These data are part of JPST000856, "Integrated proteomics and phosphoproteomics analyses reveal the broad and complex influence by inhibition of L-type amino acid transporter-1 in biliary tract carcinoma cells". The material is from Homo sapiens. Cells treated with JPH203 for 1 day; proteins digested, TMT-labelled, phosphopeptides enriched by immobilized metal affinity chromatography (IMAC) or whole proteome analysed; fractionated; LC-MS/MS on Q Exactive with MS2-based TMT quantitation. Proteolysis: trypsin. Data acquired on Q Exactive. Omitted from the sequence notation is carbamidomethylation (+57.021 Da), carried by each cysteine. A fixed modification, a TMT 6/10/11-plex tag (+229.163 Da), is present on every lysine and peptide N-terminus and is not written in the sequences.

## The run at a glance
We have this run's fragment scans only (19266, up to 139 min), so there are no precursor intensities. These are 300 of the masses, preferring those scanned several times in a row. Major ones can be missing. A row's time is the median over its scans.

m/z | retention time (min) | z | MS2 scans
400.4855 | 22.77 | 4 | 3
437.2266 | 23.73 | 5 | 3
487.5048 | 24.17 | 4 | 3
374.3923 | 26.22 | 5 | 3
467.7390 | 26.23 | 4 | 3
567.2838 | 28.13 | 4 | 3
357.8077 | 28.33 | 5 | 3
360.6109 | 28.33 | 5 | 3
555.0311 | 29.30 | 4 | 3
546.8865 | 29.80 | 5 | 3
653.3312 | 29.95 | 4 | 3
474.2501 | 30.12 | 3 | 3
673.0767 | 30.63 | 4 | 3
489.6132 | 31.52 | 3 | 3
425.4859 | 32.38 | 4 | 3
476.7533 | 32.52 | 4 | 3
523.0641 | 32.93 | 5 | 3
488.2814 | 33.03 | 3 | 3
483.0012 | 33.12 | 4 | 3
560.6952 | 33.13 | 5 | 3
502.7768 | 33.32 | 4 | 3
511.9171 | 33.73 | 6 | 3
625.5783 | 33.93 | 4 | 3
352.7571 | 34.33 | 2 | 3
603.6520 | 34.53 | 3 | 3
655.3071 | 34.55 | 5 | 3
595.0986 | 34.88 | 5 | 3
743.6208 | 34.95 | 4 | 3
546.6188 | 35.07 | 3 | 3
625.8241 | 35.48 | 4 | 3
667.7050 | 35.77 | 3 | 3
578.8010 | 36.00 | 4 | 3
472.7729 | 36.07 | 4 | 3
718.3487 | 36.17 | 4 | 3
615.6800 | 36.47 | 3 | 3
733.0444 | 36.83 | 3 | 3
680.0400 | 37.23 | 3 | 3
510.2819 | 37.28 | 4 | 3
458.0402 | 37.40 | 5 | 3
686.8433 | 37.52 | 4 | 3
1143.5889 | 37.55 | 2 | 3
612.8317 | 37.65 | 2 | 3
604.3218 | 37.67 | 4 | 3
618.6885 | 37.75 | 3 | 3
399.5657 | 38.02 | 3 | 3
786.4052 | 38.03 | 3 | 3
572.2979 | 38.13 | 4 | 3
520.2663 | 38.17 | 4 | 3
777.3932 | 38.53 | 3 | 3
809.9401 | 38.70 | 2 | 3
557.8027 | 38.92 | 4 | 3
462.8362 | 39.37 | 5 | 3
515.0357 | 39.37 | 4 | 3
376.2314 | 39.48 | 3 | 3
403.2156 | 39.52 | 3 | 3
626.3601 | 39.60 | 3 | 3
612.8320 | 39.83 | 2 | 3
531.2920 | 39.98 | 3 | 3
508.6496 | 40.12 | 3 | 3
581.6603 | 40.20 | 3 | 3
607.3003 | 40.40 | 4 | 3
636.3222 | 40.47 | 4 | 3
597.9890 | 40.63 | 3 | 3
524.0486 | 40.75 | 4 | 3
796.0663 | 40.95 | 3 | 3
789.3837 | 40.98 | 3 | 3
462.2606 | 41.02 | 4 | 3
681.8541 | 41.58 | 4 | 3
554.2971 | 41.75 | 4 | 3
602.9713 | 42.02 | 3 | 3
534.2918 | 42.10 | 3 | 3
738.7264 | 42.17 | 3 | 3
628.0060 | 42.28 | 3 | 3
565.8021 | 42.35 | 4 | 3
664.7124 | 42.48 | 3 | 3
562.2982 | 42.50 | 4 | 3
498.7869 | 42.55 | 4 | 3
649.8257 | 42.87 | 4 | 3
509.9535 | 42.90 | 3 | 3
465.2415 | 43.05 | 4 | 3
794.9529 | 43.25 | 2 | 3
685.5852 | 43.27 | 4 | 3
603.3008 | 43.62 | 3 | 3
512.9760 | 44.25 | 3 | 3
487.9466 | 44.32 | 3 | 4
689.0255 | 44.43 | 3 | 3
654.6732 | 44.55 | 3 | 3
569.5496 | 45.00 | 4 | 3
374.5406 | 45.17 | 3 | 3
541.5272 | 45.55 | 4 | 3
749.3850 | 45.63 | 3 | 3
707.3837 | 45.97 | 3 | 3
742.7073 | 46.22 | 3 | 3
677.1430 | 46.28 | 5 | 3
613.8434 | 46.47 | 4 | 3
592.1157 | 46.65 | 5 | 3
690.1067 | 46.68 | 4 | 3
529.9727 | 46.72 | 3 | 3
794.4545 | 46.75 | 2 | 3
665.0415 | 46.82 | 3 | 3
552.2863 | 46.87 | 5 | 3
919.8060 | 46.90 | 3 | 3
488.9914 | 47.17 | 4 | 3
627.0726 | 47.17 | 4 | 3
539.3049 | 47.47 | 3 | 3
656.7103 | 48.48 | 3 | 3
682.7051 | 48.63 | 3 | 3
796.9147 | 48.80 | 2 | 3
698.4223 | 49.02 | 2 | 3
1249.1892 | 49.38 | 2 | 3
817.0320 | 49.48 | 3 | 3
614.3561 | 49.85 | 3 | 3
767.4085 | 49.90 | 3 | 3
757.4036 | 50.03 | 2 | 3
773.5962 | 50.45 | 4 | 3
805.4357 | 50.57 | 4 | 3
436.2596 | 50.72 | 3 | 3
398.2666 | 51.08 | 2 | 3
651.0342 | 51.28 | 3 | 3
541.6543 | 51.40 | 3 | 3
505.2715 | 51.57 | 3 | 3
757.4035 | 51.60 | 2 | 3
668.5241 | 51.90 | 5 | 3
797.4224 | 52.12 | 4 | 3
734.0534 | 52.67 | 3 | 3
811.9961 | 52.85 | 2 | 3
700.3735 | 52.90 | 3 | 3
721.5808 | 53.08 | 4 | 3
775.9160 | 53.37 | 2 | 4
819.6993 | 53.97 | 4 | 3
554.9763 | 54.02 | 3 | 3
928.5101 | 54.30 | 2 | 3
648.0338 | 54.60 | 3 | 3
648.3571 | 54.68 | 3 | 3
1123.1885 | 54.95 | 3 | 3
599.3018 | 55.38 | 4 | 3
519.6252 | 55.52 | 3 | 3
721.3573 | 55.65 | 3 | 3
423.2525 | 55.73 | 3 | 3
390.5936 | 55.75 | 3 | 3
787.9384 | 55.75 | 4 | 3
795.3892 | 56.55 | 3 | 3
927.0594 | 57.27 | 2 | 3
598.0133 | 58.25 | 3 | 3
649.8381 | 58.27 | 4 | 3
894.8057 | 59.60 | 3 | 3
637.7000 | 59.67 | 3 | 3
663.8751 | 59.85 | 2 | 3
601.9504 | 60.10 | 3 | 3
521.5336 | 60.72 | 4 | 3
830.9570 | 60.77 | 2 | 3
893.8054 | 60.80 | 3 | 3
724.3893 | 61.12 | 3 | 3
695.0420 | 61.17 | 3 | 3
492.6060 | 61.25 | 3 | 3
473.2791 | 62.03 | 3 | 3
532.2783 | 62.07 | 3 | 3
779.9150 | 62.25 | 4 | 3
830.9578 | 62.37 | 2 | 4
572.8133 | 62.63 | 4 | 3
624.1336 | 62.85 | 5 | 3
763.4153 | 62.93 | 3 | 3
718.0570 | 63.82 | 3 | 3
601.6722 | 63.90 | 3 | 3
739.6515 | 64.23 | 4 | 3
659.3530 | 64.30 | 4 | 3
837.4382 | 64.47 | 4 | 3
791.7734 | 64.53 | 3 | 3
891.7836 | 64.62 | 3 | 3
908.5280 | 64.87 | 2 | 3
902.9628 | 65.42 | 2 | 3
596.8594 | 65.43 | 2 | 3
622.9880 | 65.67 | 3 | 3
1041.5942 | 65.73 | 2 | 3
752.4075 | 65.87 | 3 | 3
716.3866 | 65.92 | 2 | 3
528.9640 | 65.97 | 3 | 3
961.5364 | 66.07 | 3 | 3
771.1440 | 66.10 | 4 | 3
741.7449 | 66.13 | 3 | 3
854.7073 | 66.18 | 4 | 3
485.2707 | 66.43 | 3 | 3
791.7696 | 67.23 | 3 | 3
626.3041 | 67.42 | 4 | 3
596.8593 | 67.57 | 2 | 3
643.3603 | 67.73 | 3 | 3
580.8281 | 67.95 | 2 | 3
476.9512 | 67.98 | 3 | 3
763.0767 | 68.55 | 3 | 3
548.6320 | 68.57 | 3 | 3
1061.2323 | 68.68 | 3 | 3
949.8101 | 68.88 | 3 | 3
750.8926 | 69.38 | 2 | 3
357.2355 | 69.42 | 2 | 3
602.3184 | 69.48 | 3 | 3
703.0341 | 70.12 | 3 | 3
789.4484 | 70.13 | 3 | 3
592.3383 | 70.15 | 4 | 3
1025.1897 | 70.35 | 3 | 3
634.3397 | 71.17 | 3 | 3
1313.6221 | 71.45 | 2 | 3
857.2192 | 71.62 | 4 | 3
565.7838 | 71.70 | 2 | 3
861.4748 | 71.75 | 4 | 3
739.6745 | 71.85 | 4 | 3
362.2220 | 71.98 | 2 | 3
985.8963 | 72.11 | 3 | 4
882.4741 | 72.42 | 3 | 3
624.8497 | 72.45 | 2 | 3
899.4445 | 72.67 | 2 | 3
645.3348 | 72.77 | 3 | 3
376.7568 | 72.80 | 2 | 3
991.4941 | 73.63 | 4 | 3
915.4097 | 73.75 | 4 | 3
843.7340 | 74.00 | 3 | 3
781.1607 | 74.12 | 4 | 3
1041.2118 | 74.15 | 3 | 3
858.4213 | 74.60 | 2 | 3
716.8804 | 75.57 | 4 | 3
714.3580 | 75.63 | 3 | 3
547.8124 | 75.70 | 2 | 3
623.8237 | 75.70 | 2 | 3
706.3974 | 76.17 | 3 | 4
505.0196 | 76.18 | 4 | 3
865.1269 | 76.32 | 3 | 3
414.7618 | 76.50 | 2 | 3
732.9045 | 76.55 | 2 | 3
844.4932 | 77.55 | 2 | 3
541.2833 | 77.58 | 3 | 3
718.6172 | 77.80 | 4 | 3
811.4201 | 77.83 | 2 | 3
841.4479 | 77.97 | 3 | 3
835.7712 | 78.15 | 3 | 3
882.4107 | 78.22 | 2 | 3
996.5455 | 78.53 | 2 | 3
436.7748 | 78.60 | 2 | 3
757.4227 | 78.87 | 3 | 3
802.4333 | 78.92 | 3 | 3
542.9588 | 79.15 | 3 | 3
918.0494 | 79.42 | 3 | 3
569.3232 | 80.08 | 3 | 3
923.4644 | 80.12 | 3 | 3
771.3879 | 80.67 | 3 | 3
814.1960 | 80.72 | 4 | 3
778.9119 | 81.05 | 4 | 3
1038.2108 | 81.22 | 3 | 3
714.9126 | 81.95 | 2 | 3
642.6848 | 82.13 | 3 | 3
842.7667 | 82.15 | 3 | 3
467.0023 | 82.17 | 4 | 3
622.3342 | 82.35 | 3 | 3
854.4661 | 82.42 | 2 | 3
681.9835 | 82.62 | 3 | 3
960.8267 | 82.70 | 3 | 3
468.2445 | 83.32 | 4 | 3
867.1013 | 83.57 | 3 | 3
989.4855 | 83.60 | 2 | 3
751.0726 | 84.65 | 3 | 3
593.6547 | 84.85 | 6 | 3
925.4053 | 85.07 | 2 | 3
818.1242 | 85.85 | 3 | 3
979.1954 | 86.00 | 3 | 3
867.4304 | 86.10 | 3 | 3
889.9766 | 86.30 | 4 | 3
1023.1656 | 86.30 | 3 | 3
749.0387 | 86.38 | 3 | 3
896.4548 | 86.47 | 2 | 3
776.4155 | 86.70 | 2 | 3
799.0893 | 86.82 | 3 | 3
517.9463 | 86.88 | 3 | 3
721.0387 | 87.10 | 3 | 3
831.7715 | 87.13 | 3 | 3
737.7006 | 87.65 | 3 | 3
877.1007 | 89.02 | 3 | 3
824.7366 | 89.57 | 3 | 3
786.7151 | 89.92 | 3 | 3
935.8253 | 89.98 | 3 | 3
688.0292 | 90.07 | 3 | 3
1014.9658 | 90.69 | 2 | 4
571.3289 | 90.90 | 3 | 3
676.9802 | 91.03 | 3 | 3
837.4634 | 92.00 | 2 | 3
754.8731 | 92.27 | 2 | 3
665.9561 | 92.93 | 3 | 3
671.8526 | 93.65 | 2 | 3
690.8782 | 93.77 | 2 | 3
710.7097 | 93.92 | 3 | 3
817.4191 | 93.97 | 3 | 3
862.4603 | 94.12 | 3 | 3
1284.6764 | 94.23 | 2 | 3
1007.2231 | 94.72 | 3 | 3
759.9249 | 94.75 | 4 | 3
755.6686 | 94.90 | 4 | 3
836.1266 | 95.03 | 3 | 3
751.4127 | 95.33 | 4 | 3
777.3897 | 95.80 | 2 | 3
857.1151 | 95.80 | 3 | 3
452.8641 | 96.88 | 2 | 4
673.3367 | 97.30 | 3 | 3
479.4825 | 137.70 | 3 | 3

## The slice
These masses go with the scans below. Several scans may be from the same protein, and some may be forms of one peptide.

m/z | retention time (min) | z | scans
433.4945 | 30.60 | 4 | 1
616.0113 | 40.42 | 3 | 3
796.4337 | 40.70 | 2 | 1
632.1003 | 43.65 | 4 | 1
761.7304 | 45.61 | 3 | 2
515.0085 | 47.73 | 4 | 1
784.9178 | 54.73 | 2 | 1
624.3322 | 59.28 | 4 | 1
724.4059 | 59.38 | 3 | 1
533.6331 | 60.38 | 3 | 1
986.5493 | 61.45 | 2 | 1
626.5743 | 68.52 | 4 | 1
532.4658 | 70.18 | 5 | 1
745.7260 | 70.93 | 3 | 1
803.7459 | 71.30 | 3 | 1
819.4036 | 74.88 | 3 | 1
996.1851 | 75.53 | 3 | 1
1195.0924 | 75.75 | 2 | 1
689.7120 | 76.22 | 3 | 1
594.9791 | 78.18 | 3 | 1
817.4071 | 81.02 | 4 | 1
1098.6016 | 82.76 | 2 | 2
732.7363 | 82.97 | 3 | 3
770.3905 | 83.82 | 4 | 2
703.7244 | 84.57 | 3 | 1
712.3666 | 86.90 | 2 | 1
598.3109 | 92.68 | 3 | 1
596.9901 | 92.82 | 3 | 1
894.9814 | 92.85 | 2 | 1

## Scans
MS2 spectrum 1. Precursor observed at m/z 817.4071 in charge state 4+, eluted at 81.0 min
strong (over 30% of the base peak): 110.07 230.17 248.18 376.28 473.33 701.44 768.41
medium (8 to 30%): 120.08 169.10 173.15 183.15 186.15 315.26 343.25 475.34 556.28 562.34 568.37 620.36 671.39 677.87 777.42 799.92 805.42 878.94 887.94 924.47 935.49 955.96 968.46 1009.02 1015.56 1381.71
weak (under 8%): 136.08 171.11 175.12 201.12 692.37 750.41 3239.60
Annotation: none made
Best hit: no confident match

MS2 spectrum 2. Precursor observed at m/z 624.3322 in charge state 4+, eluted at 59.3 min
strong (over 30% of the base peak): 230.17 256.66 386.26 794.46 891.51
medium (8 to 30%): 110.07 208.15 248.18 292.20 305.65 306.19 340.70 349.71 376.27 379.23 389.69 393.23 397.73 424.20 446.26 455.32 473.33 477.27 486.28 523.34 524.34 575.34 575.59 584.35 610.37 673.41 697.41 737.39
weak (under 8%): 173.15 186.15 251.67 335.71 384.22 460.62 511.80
Annotation: 376.27 -> y1 +K, 523.34 -> y2 +F, 610.37 -> y3 +S, 697.41 -> y4 +S, 794.46 -> y5 +P, 397.73 -> y5++, 891.51 -> y6 +P, 446.26 -> y6++, 673.41 -> y8++ +PK, 305.65 -> b3++ +RGS[Phospho], 256.66 -> b3-H3PO4++, 306.19 -> b4-H3PO4++, 349.71 -> b5-H3PO4++, 389.69 -> b5-H2O++, 393.23 -> b6-H3PO4++, 455.32 -> internal PK, 230.17 -> cleaved tag
Best hit: RGS[Phospho]VSSVS[Phospho]PKPPSSFK - highly likely, 95%
Protein: Denticleless protein homolog (DTL, Q9NZJ0)

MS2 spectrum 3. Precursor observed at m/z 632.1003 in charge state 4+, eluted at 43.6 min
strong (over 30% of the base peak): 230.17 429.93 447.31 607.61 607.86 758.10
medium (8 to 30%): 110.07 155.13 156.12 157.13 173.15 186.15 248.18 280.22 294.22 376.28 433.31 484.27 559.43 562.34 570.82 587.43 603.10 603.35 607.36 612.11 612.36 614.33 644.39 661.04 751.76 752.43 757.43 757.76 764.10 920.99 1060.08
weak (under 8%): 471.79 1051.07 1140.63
Annotation: 376.28 -> y1 +K, 447.31 -> y2 +A, 562.34 -> y3 +D, 644.39 -> y7++, 429.93 -> y7+++, 587.43 -> b1 +K, 294.22 -> b1++, 471.79 -> b4++ +PEE, 920.99 -> y12-H3PO4++, 1140.63 -> b6-H3PO4, 570.82 -> b6-H3PO4++, 559.43 -> a1, 607.61 -> p-H3PO4++++, 230.17 -> cleaved tag, 607.86 -> p-H3PO4++++ isotope
Best hit: KPEEES[Phospho]PRKDDAK - almost certain, 99%
Protein: Nuclear autoantigenic sperm protein (NASP, P49321)

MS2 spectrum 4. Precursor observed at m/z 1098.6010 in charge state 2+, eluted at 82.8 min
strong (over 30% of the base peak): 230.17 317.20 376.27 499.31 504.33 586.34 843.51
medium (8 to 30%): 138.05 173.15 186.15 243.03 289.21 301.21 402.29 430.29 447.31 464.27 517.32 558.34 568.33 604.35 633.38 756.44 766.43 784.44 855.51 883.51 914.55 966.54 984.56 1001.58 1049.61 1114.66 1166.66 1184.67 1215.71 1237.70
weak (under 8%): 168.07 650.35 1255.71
Annotation: 376.27 -> y1 +K, 447.31 -> y2 +A, 504.33 -> y3 +G, 633.38 -> y4 +E, 843.51 -> y6 +PL, 914.55 -> y7 +A, 1001.58 -> y8 +S, 1114.66 -> y9 +L, 1215.71 -> y10 +T, 317.20 -> b1 +S, 430.29 -> b2 +L, 517.32 -> b3 +S, 604.35 -> b4 +S, 499.31 -> b3-H2O, 586.34 -> b4-H2O, 784.44 -> b6-H3PO4, 883.51 -> b7-H3PO4, 984.56 -> b8-H3PO4, 1184.67 -> b10-H3PO4, 1255.71 -> b11-H3PO4, 289.21 -> a1, 402.29 -> a2, 1049.61 -> p-H3PO4++, 230.17 -> cleaved tag
Best hit: SLSSPT[Phospho]VTLSAPLEGAK - more likely than not, 70%; or SLSS[Phospho]PTVTLSAPLEGAK - less likely, 25%
The peaks do not settle the modification site.
Protein: E3 ubiquitin-protein ligase NEDD4-like (NEDD4L, Q96PU5)

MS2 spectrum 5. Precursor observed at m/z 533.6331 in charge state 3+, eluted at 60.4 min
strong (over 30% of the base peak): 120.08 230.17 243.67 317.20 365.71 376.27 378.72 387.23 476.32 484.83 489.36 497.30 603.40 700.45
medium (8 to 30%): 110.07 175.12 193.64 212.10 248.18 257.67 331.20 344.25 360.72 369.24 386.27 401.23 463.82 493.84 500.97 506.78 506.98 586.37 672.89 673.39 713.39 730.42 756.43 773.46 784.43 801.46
Annotation: 376.27 -> y1 +K, 489.36 -> y2 +L, 603.40 -> y3 +N, 700.45 -> y4 +P, 386.27 -> b1 +R, 193.64 -> b1++, 257.67 -> b2++ +Q, 331.20 -> b3++ +F, 586.37 -> y3-NH3, 497.30 -> b2-NH3, 730.42 -> b4-H3PO4, 365.71 -> b4-H3PO4++, 801.46 -> b5-H3PO4, 401.23 -> b5-H3PO4++, 506.78 -> b7-H3PO4++, 500.97 -> p-H3PO4+++, 212.10 -> internal PN, 120.08 -> imm. F, 230.17 -> cleaved tag
Best hit: RQFS[Phospho]APNLK - almost certain, 99%
Protein: Isoform 3 of Kinesin-like protein KIF1B (KIF1B, O60333-3)

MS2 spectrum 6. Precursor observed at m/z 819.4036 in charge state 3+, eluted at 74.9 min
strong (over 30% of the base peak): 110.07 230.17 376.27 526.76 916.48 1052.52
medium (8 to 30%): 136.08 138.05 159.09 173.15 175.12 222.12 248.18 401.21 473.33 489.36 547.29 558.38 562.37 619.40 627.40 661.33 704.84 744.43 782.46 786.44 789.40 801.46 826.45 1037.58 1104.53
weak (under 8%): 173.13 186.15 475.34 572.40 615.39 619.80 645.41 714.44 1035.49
Annotation: 376.27 -> y1 +K, 489.36 -> y2 +I, 1052.52 -> b7, 526.76 -> b7++, 619.80 -> b8++ +W, 558.38 -> y3-H2O, 645.41 -> y4-H2O, 1035.49 -> b7-NH3, 704.84 -> b10-H3PO4++, 136.08 -> imm. Y, 159.09 -> imm. W, 230.17 -> cleaved tag
Best hit: RTESAYDWT[Phospho]SLSSSSIK - about even, 55%; or RTESAYDWTS[Phospho]LSSSSIK - less likely, 10%; or RTESAYDWTSLSSSS[Phospho]IK - less likely, 10%; or RTESAYDWTSLSSS[Phospho]SIK - less likely, 5%
The peaks do not settle the modification site.
Protein: Ras-associated and pleckstrin homology domains-containing protein 1 (RAPH1, Q70E73)

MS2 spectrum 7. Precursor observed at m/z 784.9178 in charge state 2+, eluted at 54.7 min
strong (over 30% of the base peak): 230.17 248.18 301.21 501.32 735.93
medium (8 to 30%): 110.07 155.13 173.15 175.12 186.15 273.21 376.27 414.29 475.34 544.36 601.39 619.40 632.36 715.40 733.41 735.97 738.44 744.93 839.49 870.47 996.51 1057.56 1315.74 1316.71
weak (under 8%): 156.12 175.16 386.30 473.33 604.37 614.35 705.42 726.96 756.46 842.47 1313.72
Annotation: 376.27 -> y1 +K, 475.34 -> y2 +V, 301.21 -> b1 +A, 414.29 -> b2 +L, 501.32 -> b3 +S, 632.36 -> b4 +M, 733.41 -> b5 +T, 870.47 -> b6 +H, 544.36 -> y3-H3PO4, 601.39 -> y4-H3PO4, 738.44 -> y5-H3PO4, 839.49 -> y6-H3PO4, 1057.56 -> y8-H3PO4, 614.35 -> b4-H2O, 715.40 -> b5-H2O, 996.51 -> b8-H3PO4, 273.21 -> a1, 386.30 -> a2, 473.33 -> a3, 604.37 -> a4, 705.42 -> a5, 842.47 -> a6, 735.93 -> p-H3PO4++, 110.07 -> imm. H, 230.17 -> cleaved tag
Best hit: ALSMTHGS[Phospho]VK - almost certain, 99%
Protein: Sodium-dependent phosphate transporter 2 (SLC20A2, Q08357)

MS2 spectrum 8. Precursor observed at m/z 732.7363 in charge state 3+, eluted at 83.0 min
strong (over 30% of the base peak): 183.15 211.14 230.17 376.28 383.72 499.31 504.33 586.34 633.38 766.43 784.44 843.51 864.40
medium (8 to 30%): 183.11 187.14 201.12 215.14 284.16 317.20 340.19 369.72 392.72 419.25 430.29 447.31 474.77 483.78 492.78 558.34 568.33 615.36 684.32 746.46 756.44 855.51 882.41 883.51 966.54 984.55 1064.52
Annotation: 376.28 -> y1 +K, 447.31 -> y2 +A, 504.33 -> y3 +G, 633.38 -> y4 +E, 746.46 -> y5 +L, 843.51 -> y6 +P, 317.20 -> b1 +S, 430.29 -> b2 +L, 684.32 -> b4 +S[Phospho]S, 882.41 -> b6 +PT, 615.36 -> y4-H2O, 492.78 -> y8-NH3++, 499.31 -> b3-H3PO4, 586.34 -> b4-H3PO4, 784.44 -> b6-H3PO4, 864.40 -> b6-H2O, 883.51 -> b7-H3PO4, 984.55 -> b8-H3PO4, 1064.52 -> b8-H2O, 183.11 -> internal TV-H2O, 183.15 -> internal PL-CO, 187.14 -> internal TL-CO, 201.12 -> internal TV, 211.14 -> internal PL, 215.14 -> internal TL, 340.19 -> internal PLE, 230.17 -> cleaved tag
Best hit: SLS[Phospho]SPTVTLSAPLEGAK - about even, 55%; or SLSS[Phospho]PTVTLSAPLEGAK - about even, 45%
The peaks do not settle the modification site.
Protein: E3 ubiquitin-protein ligase NEDD4-like (NEDD4L, Q96PU5)

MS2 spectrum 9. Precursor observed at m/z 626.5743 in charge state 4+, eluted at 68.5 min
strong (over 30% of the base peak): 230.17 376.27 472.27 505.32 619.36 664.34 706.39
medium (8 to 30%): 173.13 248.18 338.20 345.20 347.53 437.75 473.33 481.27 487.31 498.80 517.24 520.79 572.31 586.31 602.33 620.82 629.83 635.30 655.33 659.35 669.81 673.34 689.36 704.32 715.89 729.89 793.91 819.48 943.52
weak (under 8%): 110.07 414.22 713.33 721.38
Annotation: 376.27 -> y1 +K, 505.32 -> y2 +E, 619.36 -> y3 +N, 706.39 -> y4 +S, 819.48 -> y5 +I, 345.20 -> b1 +D, 517.24 -> b3 +GD, 437.75 -> b4++ +K, 635.30 -> b7++ +S[Phospho]PM, 487.31 -> y2-H2O, 602.33 -> y3-NH3, 689.36 -> y4-NH3, 943.52 -> b5-H3PO4, 472.27 -> b5-H3PO4++, 520.79 -> b6-H3PO4++, 586.31 -> b7-H3PO4++, 629.83 -> b8-H3PO4++, 669.81 -> b8-H2O++, 673.34 -> b9-H3PO4++, 713.33 -> b9-H2O++, 729.89 -> b10-H3PO4++, 793.91 -> b11-H3PO4++, 230.17 -> cleaved tag
Best hit: DGDKS[Phospho]PMSSLQISNEK - almost certain, 99%
Protein: Death domain-associated protein 6 (DAXX, Q9UER7)

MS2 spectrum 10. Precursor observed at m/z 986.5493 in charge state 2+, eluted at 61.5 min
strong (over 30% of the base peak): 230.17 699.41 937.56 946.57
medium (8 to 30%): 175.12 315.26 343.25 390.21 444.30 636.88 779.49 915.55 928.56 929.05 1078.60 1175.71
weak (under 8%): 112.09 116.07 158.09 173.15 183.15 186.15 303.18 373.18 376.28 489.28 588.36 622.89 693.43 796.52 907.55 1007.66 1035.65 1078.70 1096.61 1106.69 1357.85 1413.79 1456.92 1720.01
Annotation: 175.12 -> y1 +R, 303.18 -> y3 +GA, 390.21 -> y4 +S, 489.28 -> y5 +V, 699.41 -> y7 +PI, 343.25 -> b1 +L, 444.30 -> b2 +T, 796.52 -> b5 +PVR, 1035.65 -> b8 +PAA, 1106.69 -> b9 +A, 158.09 -> y1-NH3, 373.18 -> y4-NH3, 1078.60 -> y12-H3PO4, 779.49 -> b5-NH3, 1175.71 -> b10-H3PO4, 588.36 -> b10-H3PO4++, 636.88 -> b11-H3PO4++, 693.43 -> b12-H3PO4++, 315.26 -> a1, 1007.66 -> a8, 1078.70 -> a9, 937.56 -> p-H3PO4++, 112.09 -> imm. R-NH3, 230.17 -> cleaved tag
Best hit: LTPVRPAAAS[Phospho]PIVSGAR - almost certain, 99%
Protein: Lysine-specific demethylase 2A (KDM2A, Q9Y2K7)

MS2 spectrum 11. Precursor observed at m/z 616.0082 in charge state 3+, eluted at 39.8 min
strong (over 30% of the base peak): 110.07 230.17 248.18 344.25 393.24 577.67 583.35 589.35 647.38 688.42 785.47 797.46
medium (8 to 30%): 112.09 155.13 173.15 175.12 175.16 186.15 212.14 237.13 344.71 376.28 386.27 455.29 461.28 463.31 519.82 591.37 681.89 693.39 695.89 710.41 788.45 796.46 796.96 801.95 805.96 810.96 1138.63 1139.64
Annotation: 376.28 -> y1 +K, 463.31 -> y2 +S, 591.37 -> y4 +GA, 688.42 -> y5 +P, 344.71 -> y5++, 785.47 -> y6 +P, 393.24 -> y6++, 519.82 -> y8++ +PR, 647.38 -> y11++ +PGT, 386.27 -> b1 +R, 681.89 -> y12-H3PO4++, 455.29 -> b2-H3PO4, 710.41 -> b5-H3PO4, 583.35 -> p-H3PO4+++, 112.09 -> imm. R-NH3, 230.17 -> cleaved tag
Best hit: RS[Phospho]PGTPRPPGASK - highly likely, 85%; or RSPGT[Phospho]PRPPGASK - less likely, 10%
The peaks do not settle the modification site.
Protein: Coiled-coil domain-containing protein 9 (CCDC9, Q9Y3X0)

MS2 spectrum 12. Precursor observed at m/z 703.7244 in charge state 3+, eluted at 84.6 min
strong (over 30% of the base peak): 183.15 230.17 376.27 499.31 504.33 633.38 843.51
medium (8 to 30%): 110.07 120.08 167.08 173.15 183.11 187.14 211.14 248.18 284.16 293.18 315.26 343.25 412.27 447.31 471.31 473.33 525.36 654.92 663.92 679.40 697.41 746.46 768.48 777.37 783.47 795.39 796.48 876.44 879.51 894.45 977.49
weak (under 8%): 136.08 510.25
Annotation: 376.27 -> y1 +K, 447.31 -> y2 +A, 504.33 -> y3 +G, 633.38 -> y4 +E, 746.46 -> y5 +L, 843.51 -> y6 +P, 343.25 -> b1 +L, 510.25 -> b2 +S[Phospho], 795.39 -> b5 +SPT, 894.45 -> b6 +V, 412.27 -> b2-H3PO4, 499.31 -> b3-H3PO4, 697.41 -> b5-H3PO4, 777.37 -> b5-H2O, 796.48 -> b6-H3PO4, 876.44 -> b6-H2O, 977.49 -> b7-H2O, 315.26 -> a1, 183.15 -> internal PL-CO, 211.14 -> internal PL, 230.17 -> cleaved tag
Best hit: LS[Phospho]SPTVTLSAPLEGAK - highly likely, 85%; or LSS[Phospho]PTVTLSAPLEGAK - less likely, 10%
The peaks do not settle the modification site.
Protein: E3 ubiquitin-protein ligase NEDD4-like (NEDD4L, Q96PU5)

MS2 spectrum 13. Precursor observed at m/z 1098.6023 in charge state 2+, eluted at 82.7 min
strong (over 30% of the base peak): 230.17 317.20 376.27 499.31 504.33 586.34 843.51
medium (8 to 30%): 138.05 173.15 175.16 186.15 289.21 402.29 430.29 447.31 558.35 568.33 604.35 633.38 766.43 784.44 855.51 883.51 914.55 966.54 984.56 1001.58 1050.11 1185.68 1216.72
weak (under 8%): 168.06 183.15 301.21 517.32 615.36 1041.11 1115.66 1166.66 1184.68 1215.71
Against scan 12, the neutral mass is about 87.04 Da heavier. Shared peaks include scan 12's y1, y2, y3, y4 and y6. Shifted by that mass: scan 12's b1 to 430.29 (b2 here).
Annotation: 376.27 -> y1 +K, 447.31 -> y2 +A, 504.33 -> y3 +G, 633.38 -> y4 +E, 843.51 -> y6 +PL, 914.55 -> y7 +A, 1001.58 -> y8 +S, 1215.71 -> y10 +TL, 317.20 -> b1 +S, 430.29 -> b2 +L, 517.32 -> b3 +S, 604.35 -> b4 +S, 615.36 -> y4-H2O, 499.31 -> b3-H2O, 586.34 -> b4-H2O, 784.44 -> b6-H3PO4, 883.51 -> b7-H3PO4, 984.56 -> b8-H3PO4, 1184.68 -> b10-H3PO4, 289.21 -> a1, 402.29 -> a2, 230.17 -> cleaved tag, 1185.68 -> b10-H3PO4 isotope, 1216.72 -> y10 isotope
Best hit: SLSSPT[Phospho]VTLSAPLEGAK - more likely than not, 65%; or SLSS[Phospho]PTVTLSAPLEGAK - less likely, 30%
The peaks do not settle the modification site.
Protein: E3 ubiquitin-protein ligase NEDD4-like (NEDD4L, Q96PU5)

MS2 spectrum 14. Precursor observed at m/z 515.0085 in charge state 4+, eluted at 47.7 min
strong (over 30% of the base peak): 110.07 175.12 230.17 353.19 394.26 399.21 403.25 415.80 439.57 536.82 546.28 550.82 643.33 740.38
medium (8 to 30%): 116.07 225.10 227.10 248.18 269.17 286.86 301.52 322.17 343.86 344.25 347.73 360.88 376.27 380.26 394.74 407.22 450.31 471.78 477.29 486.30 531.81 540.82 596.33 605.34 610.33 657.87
Annotation: 175.12 -> y1 +R, 399.21 -> y3 +SH, 546.28 -> y4 +F, 643.33 -> y5 +P, 322.17 -> y5++, 740.38 -> y6 +P, 353.19 -> b7+++, 403.25 -> b5-H3PO4++, 610.33 -> b9-H3PO4++, 110.07 -> imm. H, 230.17 -> cleaved tag
Best hit: RPPRS[Phospho]PGMEPPFSHR - almost certain, 99%
Protein: Telomerase protein component 1 (TEP1, Q99973)

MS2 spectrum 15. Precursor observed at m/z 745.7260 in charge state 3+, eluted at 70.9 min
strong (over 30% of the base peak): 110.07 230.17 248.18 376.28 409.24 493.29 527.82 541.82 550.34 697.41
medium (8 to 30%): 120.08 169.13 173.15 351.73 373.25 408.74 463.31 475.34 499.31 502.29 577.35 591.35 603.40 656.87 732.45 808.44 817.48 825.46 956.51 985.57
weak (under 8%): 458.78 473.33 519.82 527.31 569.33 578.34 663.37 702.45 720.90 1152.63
Annotation: 376.28 -> y1 +K, 463.31 -> y2 +S, 550.34 -> y3 +S, 697.41 -> y4 +F, 825.46 -> y5 +Q, 956.51 -> y6 +M, 1152.63 -> y8 +PV, 702.45 -> b2 +KD, 351.73 -> b2++, 817.48 -> b3 +D, 409.24 -> b3++, 458.78 -> b4++ +V, 808.44 -> y5-NH3, 985.57 -> b5-H3PO4, 493.29 -> b5-H3PO4++, 541.82 -> b6-H3PO4++, 591.35 -> b7-H3PO4++, 656.87 -> b8-H3PO4++, 720.90 -> b9-H3PO4++, 120.08 -> imm. F, 230.17 -> cleaved tag
Best hit: KDDVS[Phospho]PVMQFSSK - almost certain, 99%
Protein: Protein-associating with the carboxyl-terminal domain of ezrin (SCYL3, Q8IZE3)

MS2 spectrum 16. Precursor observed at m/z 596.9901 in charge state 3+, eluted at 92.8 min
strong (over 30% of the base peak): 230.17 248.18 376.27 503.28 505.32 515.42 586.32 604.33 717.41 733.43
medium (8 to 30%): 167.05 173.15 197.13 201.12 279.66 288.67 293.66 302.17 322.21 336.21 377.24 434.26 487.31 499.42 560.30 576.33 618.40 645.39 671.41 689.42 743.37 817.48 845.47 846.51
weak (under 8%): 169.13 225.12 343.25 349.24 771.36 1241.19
Annotation: 376.27 -> y1 +K, 505.32 -> y2 +E, 618.40 -> y3 +L, 733.43 -> y4 +D, 846.51 -> y5 +L, 377.24 -> b1 +F, 434.26 -> b2 +G, 487.31 -> y2-H2O, 503.28 -> b3-H3PO4, 604.33 -> b4-H3PO4, 717.41 -> b5-H3PO4, 845.47 -> b6-H3PO4, 349.24 -> a1, 230.17 -> cleaved tag
Best hit: FGS[Phospho]TLQLDLEK - more likely than not, 70%; or FGST[Phospho]LQLDLEK - less likely, 30%
The peaks do not settle the modification site.
Protein: R3H and coiled-coil domain-containing protein 1 (R3HCC1, Q9Y3T6)

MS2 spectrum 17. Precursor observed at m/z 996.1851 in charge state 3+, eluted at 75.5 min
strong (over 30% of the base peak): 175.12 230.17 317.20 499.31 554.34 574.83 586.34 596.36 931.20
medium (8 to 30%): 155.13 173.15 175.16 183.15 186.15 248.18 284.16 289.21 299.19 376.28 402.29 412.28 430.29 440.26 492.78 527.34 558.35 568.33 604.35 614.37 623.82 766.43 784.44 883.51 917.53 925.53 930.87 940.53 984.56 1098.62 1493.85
Annotation: 175.12 -> y1 +R, 527.34 -> y4 +PVR, 317.20 -> b1 +S, 430.29 -> b2 +L, 604.35 -> b4 +SS, 596.36 -> y5-H3PO4, 412.28 -> b2-H2O, 499.31 -> b3-H2O, 586.34 -> b4-H2O, 784.44 -> b6-H3PO4, 883.51 -> b7-H3PO4, 984.56 -> b8-H3PO4, 289.21 -> a1, 402.29 -> a2, 230.17 -> cleaved tag
Best hit: SLSSPT[Phospho]VTLSAPLEGAKDS[Phospho]PVRR - less likely, 30%; or SLSSPTVT[Phospho]LSAPLEGAKDS[Phospho]PVRR - less likely, 15%; or S[Phospho]LSSPTVTLSAPLEGAKDS[Phospho]PVRR - less likely, 15%; or SLS[Phospho]SPTVTLSAPLEGAKDS[Phospho]PVRR - less likely, 5%
The peaks do not settle the modification site.
Protein: E3 ubiquitin-protein ligase NEDD4-like (NEDD4L, Q96PU5), if the peptide is right

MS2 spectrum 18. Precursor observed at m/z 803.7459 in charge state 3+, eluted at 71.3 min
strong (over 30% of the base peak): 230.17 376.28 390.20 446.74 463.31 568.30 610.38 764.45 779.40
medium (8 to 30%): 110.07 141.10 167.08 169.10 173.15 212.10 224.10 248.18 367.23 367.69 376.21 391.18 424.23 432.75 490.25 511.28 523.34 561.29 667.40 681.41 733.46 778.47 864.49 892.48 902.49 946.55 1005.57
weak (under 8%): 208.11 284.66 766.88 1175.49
Annotation: 376.28 -> y1 +K, 463.31 -> y2 +S, 610.38 -> y3 +F, 667.40 -> y4 +G, 764.45 -> y5 +P, 367.23 -> b1 +H, 511.28 -> b3 +GS, 568.30 -> b4 +G, 284.66 -> b4++, 779.40 -> b6 +PN, 390.20 -> b6++, 892.48 -> b7 +I, 446.74 -> b7++, 1005.57 -> b8 +I, 864.49 -> a7, 212.10 -> internal PN, 110.07 -> imm. H, 230.17 -> cleaved tag
Best hit: HGSGPNIILTGDSS[Phospho]PGFSK - about even, 50%; or HGSGPNIILTGDS[Phospho]SPGFSK - less likely, 25%; or HGSGPNIILT[Phospho]GDSSPGFSK - less likely, 20%
The peaks do not settle the modification site.
Protein: CREB-regulated transcription coactivator 2 (CRTC2, Q53ET0)

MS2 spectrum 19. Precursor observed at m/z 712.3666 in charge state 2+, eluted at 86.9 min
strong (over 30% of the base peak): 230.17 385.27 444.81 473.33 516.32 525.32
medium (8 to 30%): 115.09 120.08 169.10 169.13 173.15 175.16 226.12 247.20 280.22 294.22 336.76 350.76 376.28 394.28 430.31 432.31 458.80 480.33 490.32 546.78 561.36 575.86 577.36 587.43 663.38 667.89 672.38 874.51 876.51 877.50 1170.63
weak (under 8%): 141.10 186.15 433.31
Annotation: 376.28 -> y1 +K, 490.32 -> b2 +LF, 561.36 -> b3 +A, 663.38 -> p-H3PO4++, 120.08 -> imm. F, 230.17 -> cleaved tag
Best hit: LFADY[Phospho]EK - highly likely, 90%
Protein: Sperm flagellar protein 2 (SPEF2, Q9C093)

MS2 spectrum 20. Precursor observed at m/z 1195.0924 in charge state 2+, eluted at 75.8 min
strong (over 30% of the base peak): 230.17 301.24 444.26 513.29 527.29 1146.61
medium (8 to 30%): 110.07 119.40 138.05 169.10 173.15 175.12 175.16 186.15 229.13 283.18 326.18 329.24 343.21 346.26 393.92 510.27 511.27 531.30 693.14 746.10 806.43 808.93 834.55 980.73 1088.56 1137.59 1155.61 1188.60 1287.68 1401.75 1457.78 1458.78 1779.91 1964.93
Annotation: 175.12 -> y1 +R, 343.21 -> y3 +PA, 527.29 -> y5 +PS, 1188.60 -> y11, 1287.68 -> y12 +V, 1457.78 -> y14 +GL, 329.24 -> b1 +V, 444.26 -> b2 +D, 229.13 -> y2-NH3, 326.18 -> y3-NH3, 510.27 -> y5-NH3, 513.29 -> b3-H3PO4, 301.24 -> a1, 169.10 -> internal PA, 110.07 -> imm. H, 230.17 -> cleaved tag, 1458.78 -> y14 isotope
Best hit: VDS[Phospho]PSHGLVTSSLCIPSPAR - about even, 50%; or VDSPS[Phospho]HGLVTSSLCIPSPAR - about even, 40%
The peaks do not settle the modification site.
Protein: Death domain-associated protein 6 (DAXX, Q9UER7)

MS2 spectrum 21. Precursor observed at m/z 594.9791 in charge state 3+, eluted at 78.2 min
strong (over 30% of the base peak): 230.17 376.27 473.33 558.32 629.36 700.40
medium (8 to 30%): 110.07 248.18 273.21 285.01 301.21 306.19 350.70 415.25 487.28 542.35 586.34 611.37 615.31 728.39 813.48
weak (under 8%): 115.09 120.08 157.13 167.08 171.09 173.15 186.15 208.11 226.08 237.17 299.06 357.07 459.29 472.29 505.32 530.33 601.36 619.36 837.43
Annotation: 376.27 -> y1 +K, 473.33 -> y2 +P, 237.17 -> y2++, 301.21 -> b1 +A, 487.28 -> b2 +W, 558.32 -> b3 +A, 629.36 -> b4 +A, 700.40 -> b5 +A, 813.48 -> b6 +L, 542.35 -> y3-H3PO4, 273.21 -> a1, 459.29 -> a2, 530.33 -> a3, 601.36 -> a4, 230.17 -> cleaved tag
Best hit: AWAAALENSS[Phospho]PK - highly likely, 90%; or AWAAALENS[Phospho]SPK - less likely, 10%
The peaks do not settle the modification site.
Protein: Peroxisome proliferator-activated receptor gamma coactivator-related protein 1 (PPRC1, Q5VV67)

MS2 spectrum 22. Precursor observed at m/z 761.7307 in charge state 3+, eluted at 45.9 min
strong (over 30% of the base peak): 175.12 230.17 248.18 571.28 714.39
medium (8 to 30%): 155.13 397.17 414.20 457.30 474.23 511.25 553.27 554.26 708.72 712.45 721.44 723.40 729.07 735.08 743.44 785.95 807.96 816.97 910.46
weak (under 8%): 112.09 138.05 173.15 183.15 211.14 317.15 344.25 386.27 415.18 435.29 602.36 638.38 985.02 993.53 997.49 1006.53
Annotation: 175.12 -> y1 +R, 474.23 -> y4 +PSD, 571.28 -> y5 +P, 910.46 -> y8 +PLE, 997.49 -> y9 +S, 386.27 -> b1 +R, 553.27 -> y5-H2O, 554.26 -> y5-NH3, 457.30 -> b4-H3PO4++, 638.38 -> b8-H3PO4++, 743.44 -> b10-H3PO4++, 807.96 -> b11-H3PO4++, 729.07 -> p-H3PO4+++, 183.15 -> internal PL-CO, 211.14 -> internal PL, 397.17 -> internal PPSD, 112.09 -> imm. R-NH3, 230.17 -> cleaved tag
Best hit: RKTS[Phospho]SSTSPLEPPSDR - about even, 60%; or RKT[Phospho]SSSTSPLEPPSDR - less likely, 30%
The peaks do not settle the modification site.
Protein: InaD-like protein (PATJ, Q8NI35)

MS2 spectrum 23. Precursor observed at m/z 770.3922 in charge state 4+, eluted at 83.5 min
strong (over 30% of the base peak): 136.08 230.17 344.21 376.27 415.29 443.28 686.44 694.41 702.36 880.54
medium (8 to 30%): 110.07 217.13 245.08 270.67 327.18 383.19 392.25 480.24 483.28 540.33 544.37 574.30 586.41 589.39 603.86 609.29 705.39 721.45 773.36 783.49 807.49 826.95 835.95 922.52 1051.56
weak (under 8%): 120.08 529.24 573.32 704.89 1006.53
Annotation: 376.27 -> y1 +K, 589.39 -> y4 +GGV, 686.44 -> y5 +P, 783.49 -> y6 +P, 392.25 -> y6++, 880.54 -> y7 +P, 344.21 -> b1 +N, 443.28 -> b2 +V, 540.33 -> b3 +P, 694.41 -> b5 +PG, 807.49 -> b6 +L, 922.52 -> b7 +D, 1051.56 -> b8 +E, 603.86 -> y10-H3PO4++, 704.89 -> y12-H3PO4++, 826.95 -> y14-H3PO4++, 415.29 -> a2, 245.08 -> internal DE, 383.19 -> internal PGLD, 480.24 -> internal PPGLD, 609.29 -> internal PPGLDE, 120.08 -> imm. F, 136.08 -> imm. Y, 230.17 -> cleaved tag, 705.39 -> y12-H3PO4++ isotope
Best hit: NVPPGLDEYNPFSDSRT[Phospho]PPPGGVK - more likely than not, 70%; or NVPPGLDEYNPFSDS[Phospho]RTPPPGGVK - less likely, 25%
The peaks do not settle the modification site.
Protein: Secretory carrier-associated membrane protein 1 (SCAMP1, O15126)

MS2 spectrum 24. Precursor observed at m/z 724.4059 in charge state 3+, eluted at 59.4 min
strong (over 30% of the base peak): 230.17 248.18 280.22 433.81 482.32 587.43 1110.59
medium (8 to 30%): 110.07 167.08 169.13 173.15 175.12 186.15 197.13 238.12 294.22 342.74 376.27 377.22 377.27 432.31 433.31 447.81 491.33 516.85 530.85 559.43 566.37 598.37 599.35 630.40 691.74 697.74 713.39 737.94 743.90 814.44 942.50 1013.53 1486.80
Annotation: 175.12 -> y1 +R, 598.37 -> y5, 587.43 -> b1 +K, 294.22 -> b1++, 342.74 -> b2++ +P, 447.81 -> b4++ +PL, 482.32 -> b5-H3PO4++, 530.85 -> b6-H3PO4++, 566.37 -> b7-H3PO4++, 630.40 -> b8-H3PO4++, 737.94 -> b10-H3PO4++, 559.43 -> a1, 230.17 -> cleaved tag
Best hit: KPPLS[Phospho]PAQTNPVVQR at M+1 - more likely than not, 70%
Protein: MICAL-like protein 2 (MICALL2, Q8IY33), if the peptide is right

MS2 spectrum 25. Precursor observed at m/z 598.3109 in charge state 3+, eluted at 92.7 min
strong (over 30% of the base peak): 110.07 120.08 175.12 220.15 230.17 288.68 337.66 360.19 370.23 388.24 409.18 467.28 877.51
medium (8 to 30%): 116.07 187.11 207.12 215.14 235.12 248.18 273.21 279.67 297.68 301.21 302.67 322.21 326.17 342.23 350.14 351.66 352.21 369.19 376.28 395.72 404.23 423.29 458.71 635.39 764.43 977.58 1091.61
Annotation: 175.12 -> y1 +R, 635.39 -> y5, 764.43 -> y6 +E, 877.51 -> y7 +L, 1091.61 -> y9 +DV, 301.21 -> b1 +A, 351.66 -> b4++ +S[Phospho]PH, 409.18 -> b5++ +D, 458.71 -> b6++ +V, 404.23 -> y3-NH3, 370.23 -> b2-H3PO4, 467.28 -> b3-H3PO4, 302.67 -> b4-H3PO4++, 360.19 -> b5-H3PO4++, 273.21 -> a1, 207.12 -> internal PH-CO, 215.14 -> internal TI, 235.12 -> internal PH, 350.14 -> internal PHD, 110.07 -> imm. H, 120.08 -> imm. F, 230.17 -> cleaved tag
Best hit: AS[Phospho]PHDVLETIFVR - almost certain, 99%
Protein: Autophagy-related protein 13 (ATG13, O75143)

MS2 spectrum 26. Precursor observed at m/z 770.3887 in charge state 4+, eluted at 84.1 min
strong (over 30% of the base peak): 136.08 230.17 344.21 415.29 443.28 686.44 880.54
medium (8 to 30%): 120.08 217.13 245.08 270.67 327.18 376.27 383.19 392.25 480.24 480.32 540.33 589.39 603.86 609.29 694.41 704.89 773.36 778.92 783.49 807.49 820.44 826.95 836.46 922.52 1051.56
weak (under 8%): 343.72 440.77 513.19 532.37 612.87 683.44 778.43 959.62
Annotation: 376.27 -> y1 +K, 532.37 -> y3 +GV, 589.39 -> y4 +G, 686.44 -> y5 +P, 343.72 -> y5++, 783.49 -> y6 +P, 392.25 -> y6++, 880.54 -> y7 +P, 440.77 -> y7++, 344.21 -> b1 +N, 443.28 -> b2 +V, 540.33 -> b3 +P, 694.41 -> b5 +PG, 807.49 -> b6 +L, 922.52 -> b7 +D, 1051.56 -> b8 +E, 603.86 -> y10-H3PO4++, 704.89 -> y12-H3PO4++, 778.43 -> y13-H3PO4++, 826.95 -> y14-H3PO4++, 415.29 -> a2, 245.08 -> internal DE, 383.19 -> internal PGLD, 480.24 -> internal PPGLD, 609.29 -> internal PPGLDE, 120.08 -> imm. F, 136.08 -> imm. Y, 230.17 -> cleaved tag, 778.92 -> y13-H3PO4++ isotope
Best hit: NVPPGLDEYNPFSDSRT[Phospho]PPPGGVK - more likely than not, 65%; or NVPPGLDEYNPFSDS[Phospho]RTPPPGGVK - less likely, 20%; or NVPPGLDEYNPFS[Phospho]DSRTPPPGGVK - less likely, 15%
The peaks do not settle the modification site.
Protein: Secretory carrier-associated membrane protein 1 (SCAMP1, O15126)

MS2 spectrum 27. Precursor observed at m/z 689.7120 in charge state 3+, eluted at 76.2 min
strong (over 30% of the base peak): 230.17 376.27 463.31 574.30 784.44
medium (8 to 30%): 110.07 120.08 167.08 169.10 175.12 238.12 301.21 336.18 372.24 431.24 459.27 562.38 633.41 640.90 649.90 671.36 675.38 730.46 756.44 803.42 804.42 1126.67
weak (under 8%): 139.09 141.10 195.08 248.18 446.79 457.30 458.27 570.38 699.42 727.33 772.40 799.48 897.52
Annotation: 376.27 -> y1 +K, 463.31 -> y2 +S, 562.38 -> y3 +V, 633.41 -> y4 +A, 730.46 -> y5 +P, 301.21 -> b1 +A, 372.24 -> b2 +A, 459.27 -> b3 +S, 574.30 -> b4 +D, 671.36 -> b5 +P, 784.44 -> b6 +L, 897.52 -> b7 +L, 799.48 -> y6-H3PO4, 649.90 -> y11-H3PO4++, 756.44 -> a6, 141.10 -> internal PA-CO, 169.10 -> internal PA, 230.17 -> cleaved tag
Best hit: AASDPLLSSVS[Phospho]PAVSK - more likely than not, 80%; or AASDPLLSS[Phospho]VSPAVSK - less likely, 10%; or AASDPLLS[Phospho]SVSPAVSK - less likely, 10%
The peaks do not settle the modification site.
Protein: Transcription factor E3 (TFE3, P19532)

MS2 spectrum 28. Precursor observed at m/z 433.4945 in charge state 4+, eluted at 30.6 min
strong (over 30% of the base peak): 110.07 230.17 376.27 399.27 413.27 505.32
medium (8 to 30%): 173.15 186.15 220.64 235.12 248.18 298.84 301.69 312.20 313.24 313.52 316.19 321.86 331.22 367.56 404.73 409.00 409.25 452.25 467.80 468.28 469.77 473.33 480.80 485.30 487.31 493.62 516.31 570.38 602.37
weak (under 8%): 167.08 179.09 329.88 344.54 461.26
Annotation: 376.27 -> y1 +K, 505.32 -> y2 +E, 602.37 -> y3 +P, 301.69 -> y3++, 331.22 -> b1 +T, 468.28 -> b2 +H, 413.27 -> b3++ +K, 487.31 -> y2-H2O, 404.73 -> y5-H3PO4++, 516.31 -> b5-H3PO4++, 409.00 -> p-H3PO4++++, 110.07 -> imm. H, 230.17 -> cleaved tag, 409.25 -> p-H3PO4++++ isotope
Best hit: THKHS[Phospho]PEK - almost certain, 99%
Protein: Corepressor interacting with RBPJ 1 (CIR1, Q86X95)

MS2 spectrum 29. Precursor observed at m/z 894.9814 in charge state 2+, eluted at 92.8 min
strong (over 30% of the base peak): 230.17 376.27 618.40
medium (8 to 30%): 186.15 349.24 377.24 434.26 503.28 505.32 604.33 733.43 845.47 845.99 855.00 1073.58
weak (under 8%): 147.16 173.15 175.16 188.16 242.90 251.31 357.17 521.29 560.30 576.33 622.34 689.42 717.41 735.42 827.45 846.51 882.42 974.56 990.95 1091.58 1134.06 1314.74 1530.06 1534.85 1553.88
Annotation: 376.27 -> y1 +K, 505.32 -> y2 +E, 618.40 -> y3 +L, 733.43 -> y4 +D, 846.51 -> y5 +L, 974.56 -> y6 +Q, 377.24 -> b1 +F, 434.26 -> b2 +G, 521.29 -> b3 +S, 1314.74 -> y10-H3PO4, 503.28 -> b3-H2O, 604.33 -> b4-H3PO4, 717.41 -> b5-H3PO4, 845.47 -> b6-H3PO4, 1073.58 -> b8-H3PO4, 349.24 -> a1, 845.99 -> p-H3PO4++, 357.17 -> internal QLD, 230.17 -> cleaved tag
Best hit: FGST[Phospho]LQLDLEK - highly likely, 85%; or FGS[Phospho]TLQLDLEK - less likely, 15%
The peaks do not settle the modification site.
Protein: R3H and coiled-coil domain-containing protein 1 (R3HCC1, Q9Y3T6)

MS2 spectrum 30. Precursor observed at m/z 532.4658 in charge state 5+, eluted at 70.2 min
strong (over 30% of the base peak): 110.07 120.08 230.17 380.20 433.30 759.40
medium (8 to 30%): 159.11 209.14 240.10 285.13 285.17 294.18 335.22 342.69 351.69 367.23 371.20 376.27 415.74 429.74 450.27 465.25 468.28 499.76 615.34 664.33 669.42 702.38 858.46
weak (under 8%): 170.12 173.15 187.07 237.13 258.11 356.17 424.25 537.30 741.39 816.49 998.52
Annotation: 376.27 -> y1 +K, 433.30 -> y2 +G, 669.42 -> y4 +HV, 335.22 -> y4++, 816.49 -> y5 +F, 537.30 -> y8++ +GEA, 367.23 -> b1 +H, 468.28 -> b2 +T, 615.34 -> b3 +F, 702.38 -> b4 +S, 351.69 -> b4++, 759.40 -> b5 +G, 380.20 -> b5++, 858.46 -> b6 +V, 429.74 -> b6++, 465.25 -> b7++ +A, 450.27 -> b2-H2O, 342.69 -> b4-H2O++, 741.39 -> b5-H2O, 371.20 -> b5-H2O++, 998.52 -> b8-H3PO4, 499.76 -> b8-H3PO4++, 187.07 -> internal GE, 209.14 -> internal HV-CO, 237.13 -> internal HV, 240.10 -> internal GEA-H2O, 258.11 -> internal GEA, 285.13 -> internal FH, 356.17 -> internal AFH, 110.07 -> imm. H, 120.08 -> imm. F, 230.17 -> cleaved tag
Best hit: HTFSGVAS[Phospho]VESSSGEAFHVGK - highly likely, 85%
Protein: Alpha-2-HS-glycoprotein (AHSG, P12763, Bos taurus), a common contaminant

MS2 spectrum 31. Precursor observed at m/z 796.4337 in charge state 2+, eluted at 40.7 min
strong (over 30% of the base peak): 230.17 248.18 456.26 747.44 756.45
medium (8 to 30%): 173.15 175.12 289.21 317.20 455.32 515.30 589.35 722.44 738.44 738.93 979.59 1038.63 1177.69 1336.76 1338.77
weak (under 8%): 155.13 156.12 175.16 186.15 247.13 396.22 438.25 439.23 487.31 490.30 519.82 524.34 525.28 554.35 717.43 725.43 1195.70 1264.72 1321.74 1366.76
Annotation: 175.12 -> y1 +R, 456.26 -> y4 +PPS, 317.20 -> b1 +S, 515.30 -> b3 +PT, 438.25 -> y4-H2O, 439.23 -> y4-NH3, 525.28 -> y5-H3PO4, 979.59 -> y7-H3PO4, 490.30 -> y7-H3PO4++, 1177.69 -> y9-H3PO4, 589.35 -> y9-H3PO4++, 1038.63 -> b6-H3PO4, 519.82 -> b6-H3PO4++, 289.21 -> a1, 487.31 -> a3, 747.44 -> p-H3PO4++, 455.32 -> internal PK, 230.17 -> cleaved tag
Best hit: SPTPKS[Phospho]PPSR - almost certain, 99%
Protein: Alpha-parvin (PARVA, Q9NVD7)

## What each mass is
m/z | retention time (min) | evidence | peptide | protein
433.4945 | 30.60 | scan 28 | THKHS[Phospho]PEK | CIR1
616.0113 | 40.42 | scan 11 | RS[Phospho]PGTPRPPGASK (site uncertain) | CCDC9
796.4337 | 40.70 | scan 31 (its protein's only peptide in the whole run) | SPTPKS[Phospho]PPSR | PARVA (rests on one peptide)
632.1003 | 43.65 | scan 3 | KPEEES[Phospho]PRKDDAK | NASP
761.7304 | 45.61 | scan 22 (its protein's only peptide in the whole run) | RKTS[Phospho]SSTSPLEPPSDR (site uncertain) | PATJ (rests on one peptide)
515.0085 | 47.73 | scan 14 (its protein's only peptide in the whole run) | RPPRS[Phospho]PGMEPPFSHR | TEP1 (rests on one peptide)
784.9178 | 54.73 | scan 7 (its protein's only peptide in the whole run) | ALSMTHGS[Phospho]VK | SLC20A2 (rests on one peptide)
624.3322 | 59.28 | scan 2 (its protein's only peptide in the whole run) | RGS[Phospho]VSSVS[Phospho]PKPPSSFK | DTL (rests on one peptide)
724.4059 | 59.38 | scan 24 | KPPLS[Phospho]PAQTNPVVQR at M+1 (uncertain) | MICALL2, if the peptide is right
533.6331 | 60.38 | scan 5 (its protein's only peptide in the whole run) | RQFS[Phospho]APNLK | KIF1B (rests on one peptide)
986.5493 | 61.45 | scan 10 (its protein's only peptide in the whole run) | LTPVRPAAAS[Phospho]PIVSGAR | KDM2A (rests on one peptide)
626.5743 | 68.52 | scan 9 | DGDKS[Phospho]PMSSLQISNEK | DAXX
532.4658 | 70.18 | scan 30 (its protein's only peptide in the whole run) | HTFSGVAS[Phospho]VESSSGEAFHVGK | AHSG of Bos taurus, a contaminant (rests on one peptide)
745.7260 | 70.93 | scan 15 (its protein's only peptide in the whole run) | KDDVS[Phospho]PVMQFSSK | SCYL3 (rests on one peptide)
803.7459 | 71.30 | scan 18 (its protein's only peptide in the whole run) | HGSGPNIILTGDSS[Phospho]PGFSK (site uncertain) | CRTC2 (rests on one peptide)
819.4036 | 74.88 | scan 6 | RTESAYDWT[Phospho]SLSSSSIK (site uncertain) | RAPH1
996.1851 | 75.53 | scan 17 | SLSSPT[Phospho]VTLSAPLEGAKDS[Phospho]PVRR (only a guess) | NEDD4L, if the peptide is right
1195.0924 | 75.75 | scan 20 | VDS[Phospho]PSHGLVTSSLCIPSPAR (site uncertain) | DAXX
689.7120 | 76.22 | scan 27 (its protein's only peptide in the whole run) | AASDPLLSSVS[Phospho]PAVSK (site uncertain) | TFE3 (rests on one peptide)
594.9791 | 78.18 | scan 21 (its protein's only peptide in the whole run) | AWAAALENSS[Phospho]PK (site uncertain) | PPRC1 (rests on one peptide)
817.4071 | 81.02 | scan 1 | unlabelled | -
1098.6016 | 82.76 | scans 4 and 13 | SLSSPT[Phospho]VTLSAPLEGAK (site uncertain) | NEDD4L
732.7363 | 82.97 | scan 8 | SLS[Phospho]SPTVTLSAPLEGAK (site uncertain) | NEDD4L
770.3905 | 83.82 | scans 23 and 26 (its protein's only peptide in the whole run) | NVPPGLDEYNPFSDSRT[Phospho]PPPGGVK (site uncertain) | SCAMP1 (rests on one peptide)
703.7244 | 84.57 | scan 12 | LS[Phospho]SPTVTLSAPLEGAK (site uncertain) | NEDD4L
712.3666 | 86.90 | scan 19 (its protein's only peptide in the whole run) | LFADY[Phospho]EK | SPEF2 (rests on one peptide)
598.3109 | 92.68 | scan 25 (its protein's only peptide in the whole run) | AS[Phospho]PHDVLETIFVR | ATG13 (rests on one peptide)
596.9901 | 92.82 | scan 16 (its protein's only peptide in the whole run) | FGS[Phospho]TLQLDLEK (site uncertain) | R3HCC1 (rests on one peptide)
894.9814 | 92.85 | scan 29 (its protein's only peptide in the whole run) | FGST[Phospho]LQLDLEK (site uncertain) | R3HCC1 (rests on one peptide)

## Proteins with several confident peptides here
- Scans 4, 8, 12 and 13: 2 peptides of E3 ubiquitin-protein ligase NEDD4-like (NEDD4L, Q96PU5). These scans cover residues 446-462 of its 975 residues. Scan 17 may belong here too.
- Scans 9 and 20: 2 peptides of Death domain-associated protein 6 (DAXX, Q9UER7). These scans cover residues 491-506 and 686-705 of its 740 residues.